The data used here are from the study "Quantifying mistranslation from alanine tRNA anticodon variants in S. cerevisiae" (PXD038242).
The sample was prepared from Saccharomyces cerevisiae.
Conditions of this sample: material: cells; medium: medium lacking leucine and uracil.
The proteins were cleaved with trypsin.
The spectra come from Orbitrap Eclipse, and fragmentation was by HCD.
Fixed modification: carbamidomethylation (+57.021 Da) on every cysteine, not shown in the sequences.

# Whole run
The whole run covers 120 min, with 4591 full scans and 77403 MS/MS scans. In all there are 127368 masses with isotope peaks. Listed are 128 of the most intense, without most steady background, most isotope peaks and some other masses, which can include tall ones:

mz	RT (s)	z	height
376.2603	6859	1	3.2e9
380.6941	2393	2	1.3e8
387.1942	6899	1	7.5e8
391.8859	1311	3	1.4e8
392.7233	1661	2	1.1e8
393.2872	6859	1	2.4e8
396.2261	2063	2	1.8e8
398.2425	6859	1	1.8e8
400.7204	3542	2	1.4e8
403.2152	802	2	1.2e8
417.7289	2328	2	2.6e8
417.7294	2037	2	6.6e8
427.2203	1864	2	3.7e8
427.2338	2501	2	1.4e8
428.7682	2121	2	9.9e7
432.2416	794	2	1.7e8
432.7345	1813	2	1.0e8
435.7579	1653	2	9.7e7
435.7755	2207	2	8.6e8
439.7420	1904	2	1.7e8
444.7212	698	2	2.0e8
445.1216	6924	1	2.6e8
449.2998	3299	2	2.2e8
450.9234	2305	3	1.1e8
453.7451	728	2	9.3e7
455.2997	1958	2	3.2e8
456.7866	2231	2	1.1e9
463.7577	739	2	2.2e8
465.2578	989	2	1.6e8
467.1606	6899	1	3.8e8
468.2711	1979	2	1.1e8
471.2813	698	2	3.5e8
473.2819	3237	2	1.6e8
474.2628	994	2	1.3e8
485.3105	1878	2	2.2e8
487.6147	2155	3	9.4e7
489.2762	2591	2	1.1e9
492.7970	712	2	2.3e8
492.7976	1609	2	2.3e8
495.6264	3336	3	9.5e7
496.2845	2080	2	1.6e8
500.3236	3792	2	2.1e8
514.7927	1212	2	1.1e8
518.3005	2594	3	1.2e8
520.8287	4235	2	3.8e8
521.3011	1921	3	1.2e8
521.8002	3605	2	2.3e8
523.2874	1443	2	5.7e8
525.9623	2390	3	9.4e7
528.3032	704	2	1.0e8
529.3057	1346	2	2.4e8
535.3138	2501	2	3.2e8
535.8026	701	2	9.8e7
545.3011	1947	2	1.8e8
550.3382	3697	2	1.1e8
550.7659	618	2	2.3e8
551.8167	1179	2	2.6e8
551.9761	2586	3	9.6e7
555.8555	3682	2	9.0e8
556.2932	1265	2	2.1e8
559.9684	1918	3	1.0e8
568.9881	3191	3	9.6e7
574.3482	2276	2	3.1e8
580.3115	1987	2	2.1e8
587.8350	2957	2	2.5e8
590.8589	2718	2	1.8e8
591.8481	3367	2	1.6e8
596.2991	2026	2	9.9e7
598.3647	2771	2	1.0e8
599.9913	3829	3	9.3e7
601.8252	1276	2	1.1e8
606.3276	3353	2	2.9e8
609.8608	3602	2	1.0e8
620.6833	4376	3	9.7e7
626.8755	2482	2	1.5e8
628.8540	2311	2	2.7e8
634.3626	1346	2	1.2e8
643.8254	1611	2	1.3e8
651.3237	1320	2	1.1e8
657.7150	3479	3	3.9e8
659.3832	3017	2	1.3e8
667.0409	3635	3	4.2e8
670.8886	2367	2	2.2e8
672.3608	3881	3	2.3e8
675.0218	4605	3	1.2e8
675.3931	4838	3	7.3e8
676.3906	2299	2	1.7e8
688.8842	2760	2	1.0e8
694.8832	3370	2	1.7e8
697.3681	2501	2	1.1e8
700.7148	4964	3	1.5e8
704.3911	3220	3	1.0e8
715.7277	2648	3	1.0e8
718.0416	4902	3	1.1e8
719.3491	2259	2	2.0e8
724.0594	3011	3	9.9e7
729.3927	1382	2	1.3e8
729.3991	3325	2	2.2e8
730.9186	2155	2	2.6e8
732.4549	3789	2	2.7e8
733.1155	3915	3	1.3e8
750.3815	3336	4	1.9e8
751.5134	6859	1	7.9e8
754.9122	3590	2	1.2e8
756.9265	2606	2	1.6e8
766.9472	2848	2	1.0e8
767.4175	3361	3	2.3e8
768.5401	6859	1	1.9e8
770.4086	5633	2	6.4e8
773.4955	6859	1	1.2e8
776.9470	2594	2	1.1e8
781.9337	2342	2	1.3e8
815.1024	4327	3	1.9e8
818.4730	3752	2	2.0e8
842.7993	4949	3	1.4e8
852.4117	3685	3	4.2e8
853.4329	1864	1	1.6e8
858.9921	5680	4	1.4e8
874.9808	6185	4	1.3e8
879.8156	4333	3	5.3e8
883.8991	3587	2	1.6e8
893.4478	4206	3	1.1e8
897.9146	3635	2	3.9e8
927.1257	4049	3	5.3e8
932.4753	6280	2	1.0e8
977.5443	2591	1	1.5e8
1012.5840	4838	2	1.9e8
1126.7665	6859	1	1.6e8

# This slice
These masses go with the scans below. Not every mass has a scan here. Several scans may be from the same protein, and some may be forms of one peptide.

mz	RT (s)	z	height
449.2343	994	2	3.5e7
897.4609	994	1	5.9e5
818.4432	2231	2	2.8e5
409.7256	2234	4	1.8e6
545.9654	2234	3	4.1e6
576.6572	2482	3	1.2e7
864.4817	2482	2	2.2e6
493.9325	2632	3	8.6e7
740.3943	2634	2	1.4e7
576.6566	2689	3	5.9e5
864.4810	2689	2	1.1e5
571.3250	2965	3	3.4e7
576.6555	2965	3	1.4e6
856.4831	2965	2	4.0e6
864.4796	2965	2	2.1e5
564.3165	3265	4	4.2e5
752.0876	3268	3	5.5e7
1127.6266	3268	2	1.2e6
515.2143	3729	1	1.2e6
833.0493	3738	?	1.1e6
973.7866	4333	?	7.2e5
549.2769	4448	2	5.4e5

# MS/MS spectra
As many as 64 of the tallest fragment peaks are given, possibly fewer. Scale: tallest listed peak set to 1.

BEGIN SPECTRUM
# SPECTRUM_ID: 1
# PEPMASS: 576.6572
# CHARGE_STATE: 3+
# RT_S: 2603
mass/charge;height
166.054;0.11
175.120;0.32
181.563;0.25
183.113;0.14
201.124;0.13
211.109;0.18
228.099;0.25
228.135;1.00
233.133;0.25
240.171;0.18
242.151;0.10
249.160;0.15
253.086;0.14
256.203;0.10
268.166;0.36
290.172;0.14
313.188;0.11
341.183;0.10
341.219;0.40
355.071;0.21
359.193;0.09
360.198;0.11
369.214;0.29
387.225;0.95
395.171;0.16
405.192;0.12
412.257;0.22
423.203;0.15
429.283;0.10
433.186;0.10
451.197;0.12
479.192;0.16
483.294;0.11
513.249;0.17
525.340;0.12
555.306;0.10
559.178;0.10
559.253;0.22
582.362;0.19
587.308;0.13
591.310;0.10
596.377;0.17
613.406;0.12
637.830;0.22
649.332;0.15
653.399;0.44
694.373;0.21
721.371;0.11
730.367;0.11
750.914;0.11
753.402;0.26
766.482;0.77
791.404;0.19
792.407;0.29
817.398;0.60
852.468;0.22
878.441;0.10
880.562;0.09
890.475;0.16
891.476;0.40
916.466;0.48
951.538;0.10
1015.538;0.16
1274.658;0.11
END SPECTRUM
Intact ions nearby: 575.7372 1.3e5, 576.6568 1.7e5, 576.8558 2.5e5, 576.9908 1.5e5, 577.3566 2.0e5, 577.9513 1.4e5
Suggested sequence: GK(+42.01)ILTGTVVSTK(+42.01)M(+15.99)HR
Match confidence: fairly confident, 90%
From: Small ribosomal subunit protein uS17A (RPS11A, P0CX47)
Peak assignments: y1+ 175.120, b2-NH3+ 211.109, b2+ 228.135, int(STK(+42.01)-H2O) 341.183, b3+ 341.219, int(STK(+42.01)) 359.193, int(TVVS) 387.225, y10-CH4SO++ 555.306, y10++ 587.308, y11++ 637.830, y12++ 694.373, y5+ 730.367, y13++ 750.914, y6-CH4SO+ 753.402, y6+ 817.398, y7-CH4SO+ 852.468, y7+ 916.466, y8-CH4SO+ 951.538, y8+ 1015.538, y11+ 1274.658

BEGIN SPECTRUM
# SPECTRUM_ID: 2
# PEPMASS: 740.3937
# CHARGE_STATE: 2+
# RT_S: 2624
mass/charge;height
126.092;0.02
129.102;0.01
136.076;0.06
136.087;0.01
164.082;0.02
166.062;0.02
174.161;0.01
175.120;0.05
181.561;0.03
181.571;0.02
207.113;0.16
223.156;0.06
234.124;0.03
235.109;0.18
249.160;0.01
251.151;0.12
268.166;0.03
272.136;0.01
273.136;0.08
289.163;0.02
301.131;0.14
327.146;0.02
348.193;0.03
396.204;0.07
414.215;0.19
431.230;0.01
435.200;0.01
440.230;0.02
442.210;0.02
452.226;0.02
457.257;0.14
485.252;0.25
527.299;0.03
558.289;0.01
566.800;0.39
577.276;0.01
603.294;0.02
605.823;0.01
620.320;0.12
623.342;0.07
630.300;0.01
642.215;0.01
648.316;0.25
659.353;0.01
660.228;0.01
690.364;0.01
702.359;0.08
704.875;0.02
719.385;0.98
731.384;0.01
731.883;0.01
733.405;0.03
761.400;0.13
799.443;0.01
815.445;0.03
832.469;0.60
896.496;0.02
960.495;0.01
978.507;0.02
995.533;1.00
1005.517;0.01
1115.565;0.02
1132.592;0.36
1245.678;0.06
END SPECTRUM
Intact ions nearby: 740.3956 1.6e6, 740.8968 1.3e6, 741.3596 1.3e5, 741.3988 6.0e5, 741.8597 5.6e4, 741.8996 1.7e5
Suggested sequence: AYLHYIPK(+42.01)YNR
Match confidence: confident, 99%
From: Small ribosomal subunit protein uS17A (RPS11A, P0CX47)
Peak assignments: Imm-K(ac)-NH3 126.092, Imm-Y 136.076, y1+ 175.120, a2+ 207.113, int(LH-CO) 223.156, b2+ 235.109, int(LH) 251.151, int(PK(+42.01)) 268.166, y2-NH3+ 272.136, int(HY-CO) 273.136, y2+ 289.163, int(HY) 301.131, b3+ 348.193, int(YLH) 414.215, int(PK(+42.01)Y) 431.230, y3-NH3+ 435.200, y3+ 452.226, a4+ 457.257, b4+ 485.252, int(LHYI) 527.299, y8-NH3++ 558.289, y8++ 566.800, int(YLHY) 577.276, a5+ 620.320, y9++ 623.342, b5-H2O+ 630.300, b5+ 648.316, y5-NH3+ 702.359, y10++ 704.875, y5+ 719.385, precursor-H2O++ 731.384, precursor-NH3++ 731.883, a6+ 733.405, b6+ 761.400, y6-NH3+ 815.445, y6+ 832.469, y7-NH3+ 978.507, y7+ 995.533, y8-NH3+ 1115.565, y8+ 1132.592, y9+ 1245.678

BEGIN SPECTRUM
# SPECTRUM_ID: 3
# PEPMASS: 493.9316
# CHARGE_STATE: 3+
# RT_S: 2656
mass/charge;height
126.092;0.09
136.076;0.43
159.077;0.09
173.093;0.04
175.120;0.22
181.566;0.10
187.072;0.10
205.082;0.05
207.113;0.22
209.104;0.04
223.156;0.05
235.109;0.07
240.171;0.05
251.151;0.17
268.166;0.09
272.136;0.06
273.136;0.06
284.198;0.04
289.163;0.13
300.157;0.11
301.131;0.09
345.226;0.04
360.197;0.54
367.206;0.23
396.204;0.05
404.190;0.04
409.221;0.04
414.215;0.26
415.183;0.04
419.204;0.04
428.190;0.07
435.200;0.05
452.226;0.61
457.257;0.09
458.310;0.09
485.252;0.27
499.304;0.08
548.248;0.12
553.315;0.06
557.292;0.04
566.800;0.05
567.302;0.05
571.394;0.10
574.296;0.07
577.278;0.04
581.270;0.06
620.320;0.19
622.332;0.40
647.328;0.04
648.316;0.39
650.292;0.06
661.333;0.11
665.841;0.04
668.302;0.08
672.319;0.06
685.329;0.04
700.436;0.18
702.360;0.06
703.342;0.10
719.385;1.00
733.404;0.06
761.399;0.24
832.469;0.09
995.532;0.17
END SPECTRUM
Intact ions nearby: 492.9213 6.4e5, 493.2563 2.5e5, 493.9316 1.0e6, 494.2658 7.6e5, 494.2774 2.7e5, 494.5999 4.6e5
Same neutral mass as scan 2, at another charge. The peaks in common include that scan's b6+, y1+, y2+, y3+, y5+, y6+, y7+ and y8++.
Suggested sequence: AYLHYIPK(+42.01)YNR
Match confidence: confident, 99%
From: Small ribosomal subunit protein uS17A (RPS11A, P0CX47)
Peak assignments: Imm-K(ac)-NH3 126.092, Imm-Y 136.076, y1+ 175.120, a2+ 207.113, int(LH-CO) 223.156, b2+ 235.109, int(PK(+42.01)-CO) 240.171, int(LH) 251.151, int(PK(+42.01)) 268.166, y2-NH3+ 272.136, int(HY-CO) 273.136, y2+ 289.163, int(HY) 301.131, y5++ 360.197, int(YLH) 414.215, y3-NH3+ 435.200, y3+ 452.226, a4+ 457.257, b4+ 485.252, y8++ 566.800, y8++ M+1 567.302, int(YLHY) 577.278, a5+ 620.320, y4+ 622.332, b5+ 648.316, y5-NH3+ 702.360, y5+ 719.385, a6+ 733.404, b6+ 761.399, y6+ 832.469, y7+ 995.532

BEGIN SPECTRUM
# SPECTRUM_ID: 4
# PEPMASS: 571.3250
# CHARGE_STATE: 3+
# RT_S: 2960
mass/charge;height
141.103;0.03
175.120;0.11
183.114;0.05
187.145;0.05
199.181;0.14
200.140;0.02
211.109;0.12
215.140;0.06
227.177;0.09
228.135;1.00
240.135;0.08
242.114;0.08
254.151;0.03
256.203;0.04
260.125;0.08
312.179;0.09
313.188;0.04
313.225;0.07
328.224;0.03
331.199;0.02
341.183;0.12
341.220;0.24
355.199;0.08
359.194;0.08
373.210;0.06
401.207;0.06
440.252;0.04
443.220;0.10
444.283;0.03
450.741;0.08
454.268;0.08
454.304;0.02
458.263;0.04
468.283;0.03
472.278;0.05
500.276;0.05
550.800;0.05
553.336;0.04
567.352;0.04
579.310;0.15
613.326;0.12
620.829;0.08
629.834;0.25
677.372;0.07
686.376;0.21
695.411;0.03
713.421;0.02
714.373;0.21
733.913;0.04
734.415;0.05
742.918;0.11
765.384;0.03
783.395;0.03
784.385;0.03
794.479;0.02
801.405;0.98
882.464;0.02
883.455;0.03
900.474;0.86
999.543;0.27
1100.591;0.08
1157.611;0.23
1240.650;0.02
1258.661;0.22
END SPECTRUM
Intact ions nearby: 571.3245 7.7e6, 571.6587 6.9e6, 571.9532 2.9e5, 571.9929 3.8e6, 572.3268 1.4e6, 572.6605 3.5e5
Relative to scan 1, this peptide measures about 16.00 Da lighter. Shared peaks include scan 1's b2+, b3+ and y1+. Moved by the same mass, divided by the ion's charge: that scan's y5+ to 714.373, y6+ to 801.405, y7+ to 900.474, y8+ to 999.543, y10++ to 579.310.
Suggested sequence: GK(+42.01)ILTGTVVSTK(+42.01)MHR
Match confidence: fairly confident, 90%
From: Small ribosomal subunit protein uS17A (RPS11A, P0CX47)
Peak assignments: y1+ 175.120, int(LT-CO) 187.145, int(IL-CO) 199.181, a2+ 200.140, b2-NH3+ 211.109, int(LT) 215.140, int(IL) 227.177, b2+ 228.135, int(TGT-H2O) 242.114, int(TGT) 260.125, y2+ 312.179, a3+ 313.225, int(ILT) 328.224, int(STK(+42.01)-H2O) 341.183, b3+ 341.220, int(STK(+42.01)) 359.194, int(LTGT) 373.210, y6++ 401.207, y3+ 443.220, y7++ 450.741, b4+ 454.304, int(VSTK(+42.01)) 458.263, y8++ 500.276, y9++ 550.800, y10++ 579.310, y4+ 613.326, y11-H2O++ 620.829, y11++ 629.834, y12-H2O++ 677.372, y12++ 686.376, b7-H2O+ 695.411, b7+ 713.421, y5+ 714.373, y13-H2O++ 733.913, y13-H2O++ M+1 734.415, y13++ 742.918, y6-H2O+ 783.395, y6-NH3+ 784.385, b8-H2O+ 794.479, y6+ 801.405, y7-H2O+ 882.464, y7-NH3+ 883.455, y7+ 900.474, y8+ 999.543, y9+ 1100.591, y10+ 1157.611, y11-H2O+ 1240.650, y11+ 1258.661

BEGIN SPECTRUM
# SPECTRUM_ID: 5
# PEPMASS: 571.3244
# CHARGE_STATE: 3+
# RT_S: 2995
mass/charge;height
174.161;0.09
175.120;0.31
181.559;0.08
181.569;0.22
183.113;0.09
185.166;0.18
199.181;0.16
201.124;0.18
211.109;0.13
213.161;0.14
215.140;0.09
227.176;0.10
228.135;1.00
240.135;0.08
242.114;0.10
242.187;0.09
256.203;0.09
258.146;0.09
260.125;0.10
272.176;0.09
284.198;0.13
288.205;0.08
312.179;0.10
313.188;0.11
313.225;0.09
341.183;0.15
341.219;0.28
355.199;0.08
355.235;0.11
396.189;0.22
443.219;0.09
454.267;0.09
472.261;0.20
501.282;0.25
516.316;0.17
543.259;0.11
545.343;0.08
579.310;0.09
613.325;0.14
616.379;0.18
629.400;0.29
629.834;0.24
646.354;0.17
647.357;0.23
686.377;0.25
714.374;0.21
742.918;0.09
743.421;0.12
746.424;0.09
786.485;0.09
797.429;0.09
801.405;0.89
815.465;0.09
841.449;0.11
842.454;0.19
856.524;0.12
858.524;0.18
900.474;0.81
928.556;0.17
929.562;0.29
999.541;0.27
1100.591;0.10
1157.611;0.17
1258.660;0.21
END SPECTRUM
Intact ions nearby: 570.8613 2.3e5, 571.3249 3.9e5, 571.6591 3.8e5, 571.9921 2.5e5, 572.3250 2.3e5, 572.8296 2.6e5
The same precursor as scan 4. Recurring here: scan 4's y8+, y9+, y10+, y10++, y11+, y11++, y12++ and y13++.
Suggested sequence: GK(+42.01)ILTGTVVSTK(+42.01)MHR
Match confidence: fairly confident, 90%
From: Small ribosomal subunit protein uS17A (RPS11A, P0CX47)
Peak assignments: y1+ 175.120, int(TV-H2O) 183.113, int(IL-CO) 199.181, int(TV) 201.124, b2-NH3+ 211.109, int(LT) 215.140, int(IL) 227.176, b2+ 228.135, int(GTV-H2O) 240.135, int(TGT-H2O) 242.114, int(K(+42.01)I-CO) 256.203, int(GTV) 258.146, int(TGT) 260.125, int(K(+42.01)I) 284.198, y2+ 312.179, a3+ 313.225, b3+ 341.219, y3+ 443.219, y10++ 579.310, y4+ 613.325, y11++ 629.834, y12++ 686.377, y5+ 714.374, y13++ 742.918, y13++ M+1 743.421, y6+ 801.405, y7+ 900.474, y8+ 999.541, y9+ 1100.591, y10+ 1157.611, y11+ 1258.660

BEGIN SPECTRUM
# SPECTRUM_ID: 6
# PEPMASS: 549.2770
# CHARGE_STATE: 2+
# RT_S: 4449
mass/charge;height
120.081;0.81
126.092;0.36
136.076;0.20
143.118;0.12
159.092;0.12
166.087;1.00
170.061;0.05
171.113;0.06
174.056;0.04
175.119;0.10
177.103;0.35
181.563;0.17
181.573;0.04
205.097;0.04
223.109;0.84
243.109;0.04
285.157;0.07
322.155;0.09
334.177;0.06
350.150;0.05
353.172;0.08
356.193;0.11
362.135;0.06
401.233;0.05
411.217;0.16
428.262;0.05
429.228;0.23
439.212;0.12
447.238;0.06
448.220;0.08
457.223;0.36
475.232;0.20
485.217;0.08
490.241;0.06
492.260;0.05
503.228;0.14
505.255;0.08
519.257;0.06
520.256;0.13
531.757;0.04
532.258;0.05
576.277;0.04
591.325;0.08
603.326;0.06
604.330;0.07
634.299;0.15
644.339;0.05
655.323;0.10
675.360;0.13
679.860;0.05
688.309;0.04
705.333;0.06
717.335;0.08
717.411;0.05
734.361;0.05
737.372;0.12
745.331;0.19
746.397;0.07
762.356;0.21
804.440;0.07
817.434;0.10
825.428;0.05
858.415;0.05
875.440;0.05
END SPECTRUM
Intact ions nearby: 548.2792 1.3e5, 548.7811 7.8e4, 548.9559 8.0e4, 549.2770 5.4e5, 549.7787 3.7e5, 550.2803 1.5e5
Suggested sequence: WYK(+42.01)NAGLGF
Match confidence: confident, 99%
From: Small ribosomal subunit protein uS17A (RPS11A, P0CX47)
Peak assignments: Imm-F 120.081, Imm-K(ac)-NH3 126.092, Imm-Y 136.076, Imm-K(ac) 143.118, Imm-W 159.092, y1+ 166.087, int(GL) 171.113, y2-H2O+ 205.097, y2+ 223.109, int(NAG) 243.109, int(K(+42.01)N) 285.157, a2+ 322.155, int(YK(+42.01)) 334.177, b2+ 350.150, b5++ 353.172, int(K(+42.01)NA) 356.193, int(YK(+42.01)N) 448.220, a3+ 492.260, b3-NH3+ 503.228, int(YK(+42.01)NA) 519.257, b3+ 520.256, b4+ 634.299, b5-NH3+ 688.309, b5+ 705.333, a6+ 734.361, b6-NH3+ 745.331, b6+ 762.356, b7-NH3+ 858.415, b7+ 875.440

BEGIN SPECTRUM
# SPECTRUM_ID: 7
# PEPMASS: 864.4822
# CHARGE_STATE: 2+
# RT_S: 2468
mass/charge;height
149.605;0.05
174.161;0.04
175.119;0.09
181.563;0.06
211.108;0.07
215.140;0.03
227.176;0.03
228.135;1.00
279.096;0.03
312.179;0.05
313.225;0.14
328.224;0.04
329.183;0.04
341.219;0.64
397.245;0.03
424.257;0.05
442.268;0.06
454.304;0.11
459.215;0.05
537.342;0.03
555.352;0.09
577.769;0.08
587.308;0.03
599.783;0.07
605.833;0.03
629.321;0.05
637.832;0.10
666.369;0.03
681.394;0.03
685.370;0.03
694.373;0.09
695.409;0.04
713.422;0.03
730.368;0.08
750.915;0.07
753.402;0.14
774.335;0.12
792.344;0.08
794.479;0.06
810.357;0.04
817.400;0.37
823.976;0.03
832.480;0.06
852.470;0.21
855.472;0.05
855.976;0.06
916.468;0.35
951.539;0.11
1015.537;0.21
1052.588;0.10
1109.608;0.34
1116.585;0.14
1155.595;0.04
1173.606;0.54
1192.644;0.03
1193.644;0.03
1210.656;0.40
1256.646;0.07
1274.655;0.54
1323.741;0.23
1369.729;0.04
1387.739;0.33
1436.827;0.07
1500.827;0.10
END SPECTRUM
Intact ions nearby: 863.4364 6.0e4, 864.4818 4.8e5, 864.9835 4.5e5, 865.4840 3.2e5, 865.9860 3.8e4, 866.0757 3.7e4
The same neutral mass as scan 1, at another charge, but 2 min earlier. Recurring here: that scan's y6+, y7+, y8+, y10++, y11+, y11++, y12++ and y13++.
Suggested sequence: GK(+42.01)ILTGTVVSTK(+42.01)M(+15.99)HR
Match confidence: fairly confident, 90%
From: Small ribosomal subunit protein uS17A (RPS11A, P0CX47)
Peak assignments: y1+ 175.119, b2-NH3+ 211.108, int(LT) 215.140, int(IL) 227.176, b2+ 228.135, y2+ 312.179, a3+ 313.225, int(ILT) 328.224, b3+ 341.219, b4+ 454.304, y3+ 459.215, b5-H2O+ 537.342, b5+ 555.352, y10++ 587.308, y11-CH4SO++ 605.833, y4+ 629.321, y11++ 637.832, y5-CH4SO+ 666.369, y12-H2O++ 685.370, y12++ 694.373, b7-H2O+ 695.409, b7+ 713.422, y5+ 730.368, y13++ 750.915, y6-CH4SO+ 753.402, b8-H2O+ 794.479, y6+ 817.400, precursor-CH4SO++ 832.480, y7-CH4SO+ 852.470, precursor-H2O++ 855.472, precursor-H2O++ M+1 855.976, y7+ 916.468, y8-CH4SO+ 951.539, y8+ 1015.537, y9-CH4SO+ 1052.588, y10-CH4SO+ 1109.608, y9+ 1116.585, y10-H2O+ 1155.595, y10+ 1173.606, y11-CH4SO+ 1210.656, y11-H2O+ 1256.646, y11+ 1274.655, y12-CH4SO+ 1323.741, y12-H2O+ 1369.729, y12+ 1387.739, y13-CH4SO+ 1436.827, y13+ 1500.827

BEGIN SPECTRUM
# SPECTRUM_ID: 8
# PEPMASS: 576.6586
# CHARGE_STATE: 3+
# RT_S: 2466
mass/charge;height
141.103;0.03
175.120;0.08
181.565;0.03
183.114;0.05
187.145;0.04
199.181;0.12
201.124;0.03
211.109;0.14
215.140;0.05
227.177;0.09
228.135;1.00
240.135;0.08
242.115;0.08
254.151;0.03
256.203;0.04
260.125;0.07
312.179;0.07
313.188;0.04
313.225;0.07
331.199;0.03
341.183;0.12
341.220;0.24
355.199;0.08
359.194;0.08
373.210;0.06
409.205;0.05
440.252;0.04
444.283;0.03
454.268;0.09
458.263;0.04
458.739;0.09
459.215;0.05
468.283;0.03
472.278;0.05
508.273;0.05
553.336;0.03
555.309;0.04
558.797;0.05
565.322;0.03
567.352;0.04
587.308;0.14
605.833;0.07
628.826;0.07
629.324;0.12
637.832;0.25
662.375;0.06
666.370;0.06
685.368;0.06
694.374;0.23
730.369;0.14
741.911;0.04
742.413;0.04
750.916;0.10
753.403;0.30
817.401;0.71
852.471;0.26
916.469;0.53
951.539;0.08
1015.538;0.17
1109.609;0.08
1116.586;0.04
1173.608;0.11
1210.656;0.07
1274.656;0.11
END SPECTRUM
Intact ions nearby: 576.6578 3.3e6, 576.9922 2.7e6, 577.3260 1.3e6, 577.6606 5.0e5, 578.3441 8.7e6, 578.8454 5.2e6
The same neutral mass as scan 7, in a different charge state and at about the same time. The peaks in common include that scan's y8+, y9+, y10+, y10++, y11+, y11++, y12++ and y13++.
Suggested sequence: GK(+42.01)ILTGTVVSTK(+42.01)M(+15.99)HR
Match confidence: fairly confident, 90%
From: Small ribosomal subunit protein uS17A (RPS11A, P0CX47)
Peak assignments: y1+ 175.120, int(TV-H2O) 183.114, int(LT-CO) 187.145, int(IL-CO) 199.181, int(TV) 201.124, b2-NH3+ 211.109, int(LT) 215.140, int(IL) 227.177, b2+ 228.135, int(TGT-H2O) 242.115, int(TGT) 260.125, y2+ 312.179, a3+ 313.225, int(STK(+42.01)-H2O) 341.183, b3+ 341.220, int(STK(+42.01)) 359.194, int(LTGT) 373.210, y6++ 409.205, int(VSTK(+42.01)) 458.263, y7++ 458.739, y3+ 459.215, y8++ 508.273, y10-CH4SO++ 555.309, y9++ 558.797, y4-CH4SO+ 565.322, y10++ 587.308, y11-CH4SO++ 605.833, y11-H2O++ 628.826, y4+ 629.324, y11++ 637.832, y12-CH4SO++ 662.375, y5-CH4SO+ 666.370, y12-H2O++ 685.368, y12++ 694.374, y5+ 730.369, y13-H2O++ 741.911, y13-H2O++ M+1 742.413, y13++ 750.916, y6-CH4SO+ 753.403, y6+ 817.401, y7-CH4SO+ 852.471, y7+ 916.469, y8-CH4SO+ 951.539, y8+ 1015.538, y10-CH4SO+ 1109.609, y9+ 1116.586, y10+ 1173.608, y11-CH4SO+ 1210.656, y11+ 1274.656

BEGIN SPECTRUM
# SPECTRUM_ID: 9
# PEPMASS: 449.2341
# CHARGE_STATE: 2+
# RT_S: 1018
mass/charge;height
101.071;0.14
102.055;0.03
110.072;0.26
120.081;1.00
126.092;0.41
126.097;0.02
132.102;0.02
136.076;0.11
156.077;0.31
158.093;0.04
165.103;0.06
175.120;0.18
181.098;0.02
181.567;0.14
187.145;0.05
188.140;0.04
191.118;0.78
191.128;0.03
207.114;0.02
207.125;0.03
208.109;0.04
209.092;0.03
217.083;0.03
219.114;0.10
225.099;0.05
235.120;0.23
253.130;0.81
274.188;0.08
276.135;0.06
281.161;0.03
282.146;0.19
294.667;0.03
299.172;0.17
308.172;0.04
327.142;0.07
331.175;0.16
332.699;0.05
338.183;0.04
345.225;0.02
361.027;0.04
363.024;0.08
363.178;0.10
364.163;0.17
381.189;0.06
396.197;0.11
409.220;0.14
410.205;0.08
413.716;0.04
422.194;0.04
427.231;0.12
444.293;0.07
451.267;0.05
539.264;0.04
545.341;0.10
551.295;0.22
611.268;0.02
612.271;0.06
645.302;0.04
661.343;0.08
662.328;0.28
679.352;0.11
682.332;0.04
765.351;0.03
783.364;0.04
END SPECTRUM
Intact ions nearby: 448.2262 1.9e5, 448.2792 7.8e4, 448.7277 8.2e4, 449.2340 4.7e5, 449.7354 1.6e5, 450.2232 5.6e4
Suggested sequence: AFQK(+42.01)QPH
Match confidence: confident, 99%
From: Small ribosomal subunit protein uS17A (RPS11A, P0CX47)
Peak assignments: Imm-Q 101.071, Imm-H 110.072, Imm-F 120.081, Imm-K(ac)-NH3 126.092, y1+ 156.077, a2+ 191.118, b2+ 219.114, y2-H2O+ 235.120, y2+ 253.130, int(FQ) 276.135, int(QK(+42.01)) 299.172, y3-H2O+ 363.178, y3-NH3+ 364.163, y3+ 381.189, y6++ 413.716, int(QK(+42.01)Q) 427.231, y4+ 551.295, y5-NH3+ 662.328, y5+ 679.352

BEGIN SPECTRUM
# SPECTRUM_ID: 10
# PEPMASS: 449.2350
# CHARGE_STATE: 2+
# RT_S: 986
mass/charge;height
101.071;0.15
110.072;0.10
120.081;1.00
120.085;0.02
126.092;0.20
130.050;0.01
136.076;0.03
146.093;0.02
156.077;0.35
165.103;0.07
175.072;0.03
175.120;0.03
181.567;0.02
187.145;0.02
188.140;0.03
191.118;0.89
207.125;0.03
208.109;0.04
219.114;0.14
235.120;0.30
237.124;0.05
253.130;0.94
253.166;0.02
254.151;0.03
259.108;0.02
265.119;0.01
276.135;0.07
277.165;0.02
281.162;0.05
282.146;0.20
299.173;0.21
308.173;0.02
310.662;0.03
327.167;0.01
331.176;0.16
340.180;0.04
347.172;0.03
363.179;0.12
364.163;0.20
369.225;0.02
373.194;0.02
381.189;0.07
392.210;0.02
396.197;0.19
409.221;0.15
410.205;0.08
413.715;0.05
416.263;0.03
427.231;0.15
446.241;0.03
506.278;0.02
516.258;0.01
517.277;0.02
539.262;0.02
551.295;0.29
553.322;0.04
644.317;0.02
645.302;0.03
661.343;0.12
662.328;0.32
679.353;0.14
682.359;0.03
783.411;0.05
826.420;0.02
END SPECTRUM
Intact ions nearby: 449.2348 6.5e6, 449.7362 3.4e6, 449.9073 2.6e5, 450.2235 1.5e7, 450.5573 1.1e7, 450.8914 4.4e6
Same precursor as scan 9. Recurring here: scan 9's b2+, y1+, y2+, y3+, y4+, y5+ and y6++.
Suggested sequence: AFQK(+42.01)QPH
Match confidence: confident, 99%
From: Small ribosomal subunit protein uS17A (RPS11A, P0CX47)
Peak assignments: Imm-Q 101.071, Imm-H 110.072, Imm-F 120.081, Imm-K(ac)-NH3 126.092, y1+ 156.077, a2+ 191.118, b2+ 219.114, y2-H2O+ 235.120, y2+ 253.130, int(FQ) 276.135, int(QK(+42.01)) 299.173, y5++ 340.180, b3+ 347.172, y3-H2O+ 363.179, y3-NH3+ 364.163, y3+ 381.189, y6++ 413.715, int(QK(+42.01)Q) 427.231, int(FQK(+42.01)) 446.241, b4+ 517.277, y4+ 551.295, y5-NH3+ 662.328, y5+ 679.353, y6+ 826.420

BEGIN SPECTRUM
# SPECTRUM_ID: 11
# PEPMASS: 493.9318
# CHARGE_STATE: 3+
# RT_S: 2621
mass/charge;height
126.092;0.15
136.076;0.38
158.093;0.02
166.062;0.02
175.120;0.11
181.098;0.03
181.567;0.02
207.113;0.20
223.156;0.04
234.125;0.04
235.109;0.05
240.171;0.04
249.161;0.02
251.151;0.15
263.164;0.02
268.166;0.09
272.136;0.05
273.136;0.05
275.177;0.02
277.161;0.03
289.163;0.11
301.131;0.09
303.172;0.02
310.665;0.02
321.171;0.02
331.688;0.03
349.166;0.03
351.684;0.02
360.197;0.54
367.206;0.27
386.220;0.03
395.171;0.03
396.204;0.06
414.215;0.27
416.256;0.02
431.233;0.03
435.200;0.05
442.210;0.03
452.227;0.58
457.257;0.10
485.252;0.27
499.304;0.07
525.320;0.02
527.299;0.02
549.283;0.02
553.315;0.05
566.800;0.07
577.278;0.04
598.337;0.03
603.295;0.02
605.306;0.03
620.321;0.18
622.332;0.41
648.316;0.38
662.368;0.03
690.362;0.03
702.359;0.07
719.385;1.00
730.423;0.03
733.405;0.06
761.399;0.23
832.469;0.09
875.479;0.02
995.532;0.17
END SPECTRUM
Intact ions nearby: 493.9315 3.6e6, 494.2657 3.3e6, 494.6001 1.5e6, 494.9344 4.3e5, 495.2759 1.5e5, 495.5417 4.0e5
Same precursor as scan 3. The peaks in common include that scan's y2+, y3+, y4+, y5+, y5++, y6+, y7+ and y8++.
Suggested sequence: AYLHYIPK(+42.01)YNR
Match confidence: confident, 99%
From: Small ribosomal subunit protein uS17A (RPS11A, P0CX47)
Peak assignments: Imm-K(ac)-NH3 126.092, Imm-Y 136.076, y1-NH3+ 158.093, y1+ 175.120, a2+ 207.113, int(LH-CO) 223.156, b4-H2O++ 234.125, b2+ 235.109, int(PK(+42.01)-CO) 240.171, int(LH) 251.151, int(PK(+42.01)) 268.166, y2-NH3+ 272.136, int(HY-CO) 273.136, y2+ 289.163, int(HY) 301.131, y5-NH3++ 351.684, y5++ 360.197, int(YLH) 414.215, int(PK(+42.01)Y) 431.233, y3-NH3+ 435.200, y3+ 452.227, a4+ 457.257, b4+ 485.252, int(LHYI) 527.299, y8++ 566.800, int(YLHY) 577.278, y4-NH3+ 605.306, a5+ 620.321, y4+ 622.332, b5+ 648.316, y5-NH3+ 702.359, y5+ 719.385, a6+ 733.405, b6+ 761.399, y6+ 832.469, y7+ 995.532

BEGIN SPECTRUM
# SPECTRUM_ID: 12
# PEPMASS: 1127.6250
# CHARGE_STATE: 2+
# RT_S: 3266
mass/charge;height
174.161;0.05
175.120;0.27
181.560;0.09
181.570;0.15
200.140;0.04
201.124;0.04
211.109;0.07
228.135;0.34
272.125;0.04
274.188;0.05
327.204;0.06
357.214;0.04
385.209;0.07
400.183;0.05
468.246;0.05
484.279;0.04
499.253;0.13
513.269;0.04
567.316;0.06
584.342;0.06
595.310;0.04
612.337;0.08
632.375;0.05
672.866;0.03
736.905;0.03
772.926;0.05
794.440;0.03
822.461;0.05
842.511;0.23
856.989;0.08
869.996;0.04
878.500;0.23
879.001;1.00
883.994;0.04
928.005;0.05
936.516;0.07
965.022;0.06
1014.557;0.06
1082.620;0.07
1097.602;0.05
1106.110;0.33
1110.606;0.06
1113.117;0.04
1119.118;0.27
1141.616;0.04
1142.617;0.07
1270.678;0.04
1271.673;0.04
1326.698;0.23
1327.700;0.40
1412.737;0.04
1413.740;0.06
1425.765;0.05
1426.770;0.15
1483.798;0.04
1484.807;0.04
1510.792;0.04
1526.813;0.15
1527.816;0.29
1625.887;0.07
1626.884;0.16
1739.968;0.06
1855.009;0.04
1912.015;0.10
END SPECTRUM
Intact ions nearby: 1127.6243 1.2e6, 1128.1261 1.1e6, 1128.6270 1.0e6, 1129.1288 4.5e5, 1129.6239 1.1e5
Suggested sequence: VQVGDIVTVGQCRPISK(+42.01)TVR
Match confidence: fairly confident, 90%
From: Small ribosomal subunit protein uS17A (RPS11A, P0CX47)
Peak assignments: y1+ 175.120, a2+ 200.140, b2-NH3+ 211.109, b2+ 228.135, int(VGD) 272.125, y2+ 274.188, b3+ 327.204, int(VTVG) 357.214, int(VGDI) 385.209, int(QVGD) 400.183, b5+ 499.253, a6+ 584.342, b6-NH3+ 595.310, b6+ 612.337, y5+ 632.375, b8-H2O+ 794.440, y7+ 842.511, y15-NH3++ 869.996, y15++ 878.500, precursor-NH3++ 1119.118, y9-NH3+ 1141.616, y11-NH3+ 1326.698, b13+ 1412.737, b13+ M+1 1413.740, y12-NH3+ 1425.765, y13-NH3+ 1526.813, y14-NH3+ 1625.887

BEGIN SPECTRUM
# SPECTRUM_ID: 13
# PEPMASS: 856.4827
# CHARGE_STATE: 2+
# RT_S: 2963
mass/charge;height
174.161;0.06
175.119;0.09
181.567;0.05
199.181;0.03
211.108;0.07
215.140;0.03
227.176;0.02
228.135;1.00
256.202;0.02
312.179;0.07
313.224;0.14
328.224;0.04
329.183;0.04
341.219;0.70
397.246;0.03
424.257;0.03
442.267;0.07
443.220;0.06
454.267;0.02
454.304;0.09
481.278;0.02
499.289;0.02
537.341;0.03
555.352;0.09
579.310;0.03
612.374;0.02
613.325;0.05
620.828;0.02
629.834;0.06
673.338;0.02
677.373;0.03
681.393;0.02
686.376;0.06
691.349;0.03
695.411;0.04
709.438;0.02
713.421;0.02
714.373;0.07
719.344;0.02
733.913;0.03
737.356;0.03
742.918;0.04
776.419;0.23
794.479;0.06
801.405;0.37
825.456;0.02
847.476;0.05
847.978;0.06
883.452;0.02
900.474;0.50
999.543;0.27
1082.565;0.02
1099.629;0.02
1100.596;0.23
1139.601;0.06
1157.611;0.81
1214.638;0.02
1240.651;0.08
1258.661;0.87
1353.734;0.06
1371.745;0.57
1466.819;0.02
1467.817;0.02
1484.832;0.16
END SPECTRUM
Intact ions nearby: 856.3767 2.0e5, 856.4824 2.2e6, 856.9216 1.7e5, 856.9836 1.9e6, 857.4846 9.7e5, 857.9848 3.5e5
The same neutral mass as scan 5, in a different charge state. Shared peaks include scan 5's y8+, y9+, y10+, y10++, y11+, y11++, y12++ and y13++.
Suggested sequence: GK(+42.01)ILTGTVVSTK(+42.01)MHR
Match confidence: fairly confident, 90%
From: Small ribosomal subunit protein uS17A (RPS11A, P0CX47)
Peak assignments: y1+ 175.119, int(IL-CO) 199.181, b2-NH3+ 211.108, int(LT) 215.140, int(IL) 227.176, b2+ 228.135, y2+ 312.179, a3+ 313.224, int(ILT) 328.224, b3+ 341.219, y3+ 443.220, b4+ 454.304, b5-H2O+ 537.341, b5+ 555.352, y10++ 579.310, b6+ 612.374, y4+ 613.325, y11-H2O++ 620.828, y11++ 629.834, y12-H2O++ 677.373, y12++ 686.376, b7-H2O+ 695.411, b7+ 713.421, y5+ 714.373, y13-H2O++ 733.913, y13++ 742.918, b8-H2O+ 794.479, y6+ 801.405, precursor-H2O++ 847.476, precursor-H2O++ M+1 847.978, y7-NH3+ 883.452, y7+ 900.474, y8+ 999.543, b11+ 1099.629, y9+ 1100.596, y10-H2O+ 1139.601, y10+ 1157.611, y11-H2O+ 1240.651, y11+ 1258.661, y12-H2O+ 1353.734, y12+ 1371.745, y13-H2O+ 1466.819, y13-H2O+ M+1 1467.817, y13+ 1484.832

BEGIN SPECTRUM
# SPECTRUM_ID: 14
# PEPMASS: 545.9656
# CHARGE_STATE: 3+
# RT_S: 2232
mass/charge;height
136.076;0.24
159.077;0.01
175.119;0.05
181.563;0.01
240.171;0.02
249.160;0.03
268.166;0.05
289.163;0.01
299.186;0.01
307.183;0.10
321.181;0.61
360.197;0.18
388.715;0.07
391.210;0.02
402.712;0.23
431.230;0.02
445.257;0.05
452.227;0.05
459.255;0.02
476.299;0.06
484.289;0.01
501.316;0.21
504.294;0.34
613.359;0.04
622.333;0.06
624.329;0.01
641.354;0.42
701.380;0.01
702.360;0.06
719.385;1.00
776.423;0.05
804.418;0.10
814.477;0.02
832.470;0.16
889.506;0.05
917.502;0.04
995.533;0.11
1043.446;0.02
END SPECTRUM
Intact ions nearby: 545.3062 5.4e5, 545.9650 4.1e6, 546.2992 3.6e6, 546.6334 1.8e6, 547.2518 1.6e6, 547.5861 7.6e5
Against scan 11, the neutral mass is about 156.10 Da heavier. The peaks in common include scan 11's y1+, y2+, y3+, y4+, y5+, y5++, y6+ and y7+. Moved by the same mass: that scan's b2+ to 391.210 (b3+ here), b4+ to 641.354 (b5+ here), b5+ to 804.418 (b6+ here), b6+ to 917.502 (b7+ here).
Suggested sequence: RAYLHYIPK(+42.01)YNR
Match confidence: confident, 99%
From: Small ribosomal subunit protein uS17A (RPS11A, P0CX47)
Peak assignments: Imm-Y 136.076, y1+ 175.119, int(PK(+42.01)-CO) 240.171, int(PK(+42.01)) 268.166, y2+ 289.163, b5++ 321.181, y5++ 360.197, b3+ 391.210, b6++ 402.712, int(PK(+42.01)Y) 431.230, y3+ 452.227, b7++ 459.255, a4+ 476.299, b4+ 504.294, a5+ 613.359, y4+ 622.333, b5-NH3+ 624.329, b5+ 641.354, y5-NH3+ 702.360, y5+ 719.385, a6+ 776.423, b6+ 804.418, y6+ 832.470, a7+ 889.506, b7+ 917.502, y7+ 995.533

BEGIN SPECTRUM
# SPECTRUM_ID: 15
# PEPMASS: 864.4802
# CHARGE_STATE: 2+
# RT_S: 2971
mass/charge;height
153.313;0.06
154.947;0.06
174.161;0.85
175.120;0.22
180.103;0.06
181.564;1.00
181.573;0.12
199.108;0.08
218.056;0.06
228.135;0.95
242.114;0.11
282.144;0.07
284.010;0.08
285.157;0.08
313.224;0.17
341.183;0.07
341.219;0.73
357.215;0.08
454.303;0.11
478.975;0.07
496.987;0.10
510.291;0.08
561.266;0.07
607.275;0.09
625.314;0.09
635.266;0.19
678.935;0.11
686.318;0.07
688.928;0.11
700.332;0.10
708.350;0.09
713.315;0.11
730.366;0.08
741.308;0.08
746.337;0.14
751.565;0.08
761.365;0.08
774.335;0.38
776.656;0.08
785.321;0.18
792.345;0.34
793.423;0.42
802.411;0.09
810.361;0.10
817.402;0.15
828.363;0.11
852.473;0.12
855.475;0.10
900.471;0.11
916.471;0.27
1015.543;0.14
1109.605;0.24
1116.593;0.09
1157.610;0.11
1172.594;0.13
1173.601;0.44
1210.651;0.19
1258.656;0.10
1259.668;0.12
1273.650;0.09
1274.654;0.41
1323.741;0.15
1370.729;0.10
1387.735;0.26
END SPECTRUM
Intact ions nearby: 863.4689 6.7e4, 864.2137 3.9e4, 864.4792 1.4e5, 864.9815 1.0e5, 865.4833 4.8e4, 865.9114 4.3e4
Same neutral mass as scan 1, in a different charge state, but 6 min later. The peaks in common include that scan's b2+, b3+, y1+, y5+, y6+, y7+, y8+ and y11+.
Suggested sequence: GK(+42.01)ILTGTVVSTK(+42.01)M(+15.99)HR
Match confidence: fairly confident, 90%
From: Small ribosomal subunit protein uS17A (RPS11A, P0CX47)
Peak assignments: y1+ 175.120, b2+ 228.135, a3+ 313.224, b3+ 341.219, b7++ 357.215, b4+ 454.303, y5+ 730.366, y6+ 817.402, y7-CH4SO+ 852.473, precursor-H2O++ 855.475, y7+ 916.471, y8+ 1015.543, y10-CH4SO+ 1109.605, y9+ 1116.593, y10+ 1173.601, y11-CH4SO+ 1210.651, y11+ 1274.654, y12-CH4SO+ 1323.741, y12-NH3+ 1370.729, y12+ 1387.735

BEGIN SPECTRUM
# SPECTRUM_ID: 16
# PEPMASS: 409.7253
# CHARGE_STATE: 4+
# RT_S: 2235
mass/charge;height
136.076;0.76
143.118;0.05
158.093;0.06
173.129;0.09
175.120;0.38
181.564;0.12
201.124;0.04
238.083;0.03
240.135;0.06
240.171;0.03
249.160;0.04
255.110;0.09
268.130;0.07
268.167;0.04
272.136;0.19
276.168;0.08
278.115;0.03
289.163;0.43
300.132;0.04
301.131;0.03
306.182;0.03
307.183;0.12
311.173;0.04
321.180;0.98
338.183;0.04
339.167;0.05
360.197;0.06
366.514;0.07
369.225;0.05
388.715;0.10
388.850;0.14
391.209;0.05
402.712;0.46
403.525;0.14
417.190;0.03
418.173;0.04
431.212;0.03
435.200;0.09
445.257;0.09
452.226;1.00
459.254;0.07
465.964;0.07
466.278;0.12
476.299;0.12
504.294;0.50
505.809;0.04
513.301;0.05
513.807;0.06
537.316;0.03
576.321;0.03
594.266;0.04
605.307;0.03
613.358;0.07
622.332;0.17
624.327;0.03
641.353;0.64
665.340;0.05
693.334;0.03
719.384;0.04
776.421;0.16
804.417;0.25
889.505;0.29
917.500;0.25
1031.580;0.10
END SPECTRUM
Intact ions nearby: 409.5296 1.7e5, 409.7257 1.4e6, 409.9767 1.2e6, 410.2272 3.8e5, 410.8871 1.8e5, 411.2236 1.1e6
Same neutral mass as scan 14, in a different charge state and at about the same time. The peaks in common include scan 14's b7+, b7++, y1+, y2+, y3+, y4+, y5+ and y5++.
Suggested sequence: RAYLHYIPK(+42.01)YNR
Match confidence: confident, 99%
From: Small ribosomal subunit protein uS17A (RPS11A, P0CX47)
Peak assignments: Imm-Y 136.076, Imm-K(ac) 143.118, y1-NH3+ 158.093, y1+ 175.120, int(PK(+42.01)-CO) 240.171, int(PK(+42.01)) 268.167, y2-NH3+ 272.136, int(YN) 278.115, y2+ 289.163, int(HY) 301.131, b5++ 321.180, y5++ 360.197, b3+ 391.209, b6++ 402.712, y3-NH3+ 435.200, y3+ 452.226, b7++ 459.254, a4+ 476.299, b4+ 504.294, y4-NH3+ 605.307, a5+ 613.358, y4+ 622.332, b5-NH3+ 624.327, b5+ 641.353, y5+ 719.384, a6+ 776.421, b6+ 804.417, a7+ 889.505, b7+ 917.500

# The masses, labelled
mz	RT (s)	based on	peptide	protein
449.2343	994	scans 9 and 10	AFQK(+42.01)QPH	RPS11A
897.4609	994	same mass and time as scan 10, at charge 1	AFQK(+42.01)QPH	RPS11A
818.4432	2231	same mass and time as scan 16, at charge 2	RAYLHYIPK(+42.01)YNR	RPS11A
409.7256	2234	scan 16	RAYLHYIPK(+42.01)YNR	RPS11A
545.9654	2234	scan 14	RAYLHYIPK(+42.01)YNR	RPS11A
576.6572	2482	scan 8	GK(+42.01)ILTGTVVSTK(+42.01)M(+15.99)HR	RPS11A
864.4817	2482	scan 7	GK(+42.01)ILTGTVVSTK(+42.01)M(+15.99)HR	RPS11A
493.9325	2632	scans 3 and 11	AYLHYIPK(+42.01)YNR	RPS11A
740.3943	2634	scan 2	AYLHYIPK(+42.01)YNR	RPS11A
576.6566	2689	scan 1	GK(+42.01)ILTGTVVSTK(+42.01)M(+15.99)HR	RPS11A
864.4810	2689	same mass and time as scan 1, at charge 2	GK(+42.01)ILTGTVVSTK(+42.01)M(+15.99)HR	RPS11A
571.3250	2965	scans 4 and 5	GK(+42.01)ILTGTVVSTK(+42.01)MHR	RPS11A
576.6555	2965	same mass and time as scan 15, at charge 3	GK(+42.01)ILTGTVVSTK(+42.01)M(+15.99)HR	RPS11A
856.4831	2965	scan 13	GK(+42.01)ILTGTVVSTK(+42.01)MHR	RPS11A
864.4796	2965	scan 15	GK(+42.01)ILTGTVVSTK(+42.01)M(+15.99)HR	RPS11A
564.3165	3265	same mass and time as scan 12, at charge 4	VQVGDIVTVGQCRPISK(+42.01)TVR	RPS11A
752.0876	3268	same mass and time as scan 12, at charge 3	VQVGDIVTVGQCRPISK(+42.01)TVR	RPS11A
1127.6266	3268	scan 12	VQVGDIVTVGQCRPISK(+42.01)TVR	RPS11A
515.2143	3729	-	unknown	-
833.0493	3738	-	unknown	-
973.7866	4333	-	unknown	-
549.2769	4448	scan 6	WYK(+42.01)NAGLGF	RPS11A

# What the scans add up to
- Scans 1, 2, 3, 4, 5, 6, 7, 8, 9, 10, 11, 12, 13, 14, 15 and 16: 6 peptides of Small ribosomal subunit protein uS17A (RPS11A, P0CX47). These scans cover residues 12-18, 34-42, 68-82, 88-99 and 117-136 of its 156 residues.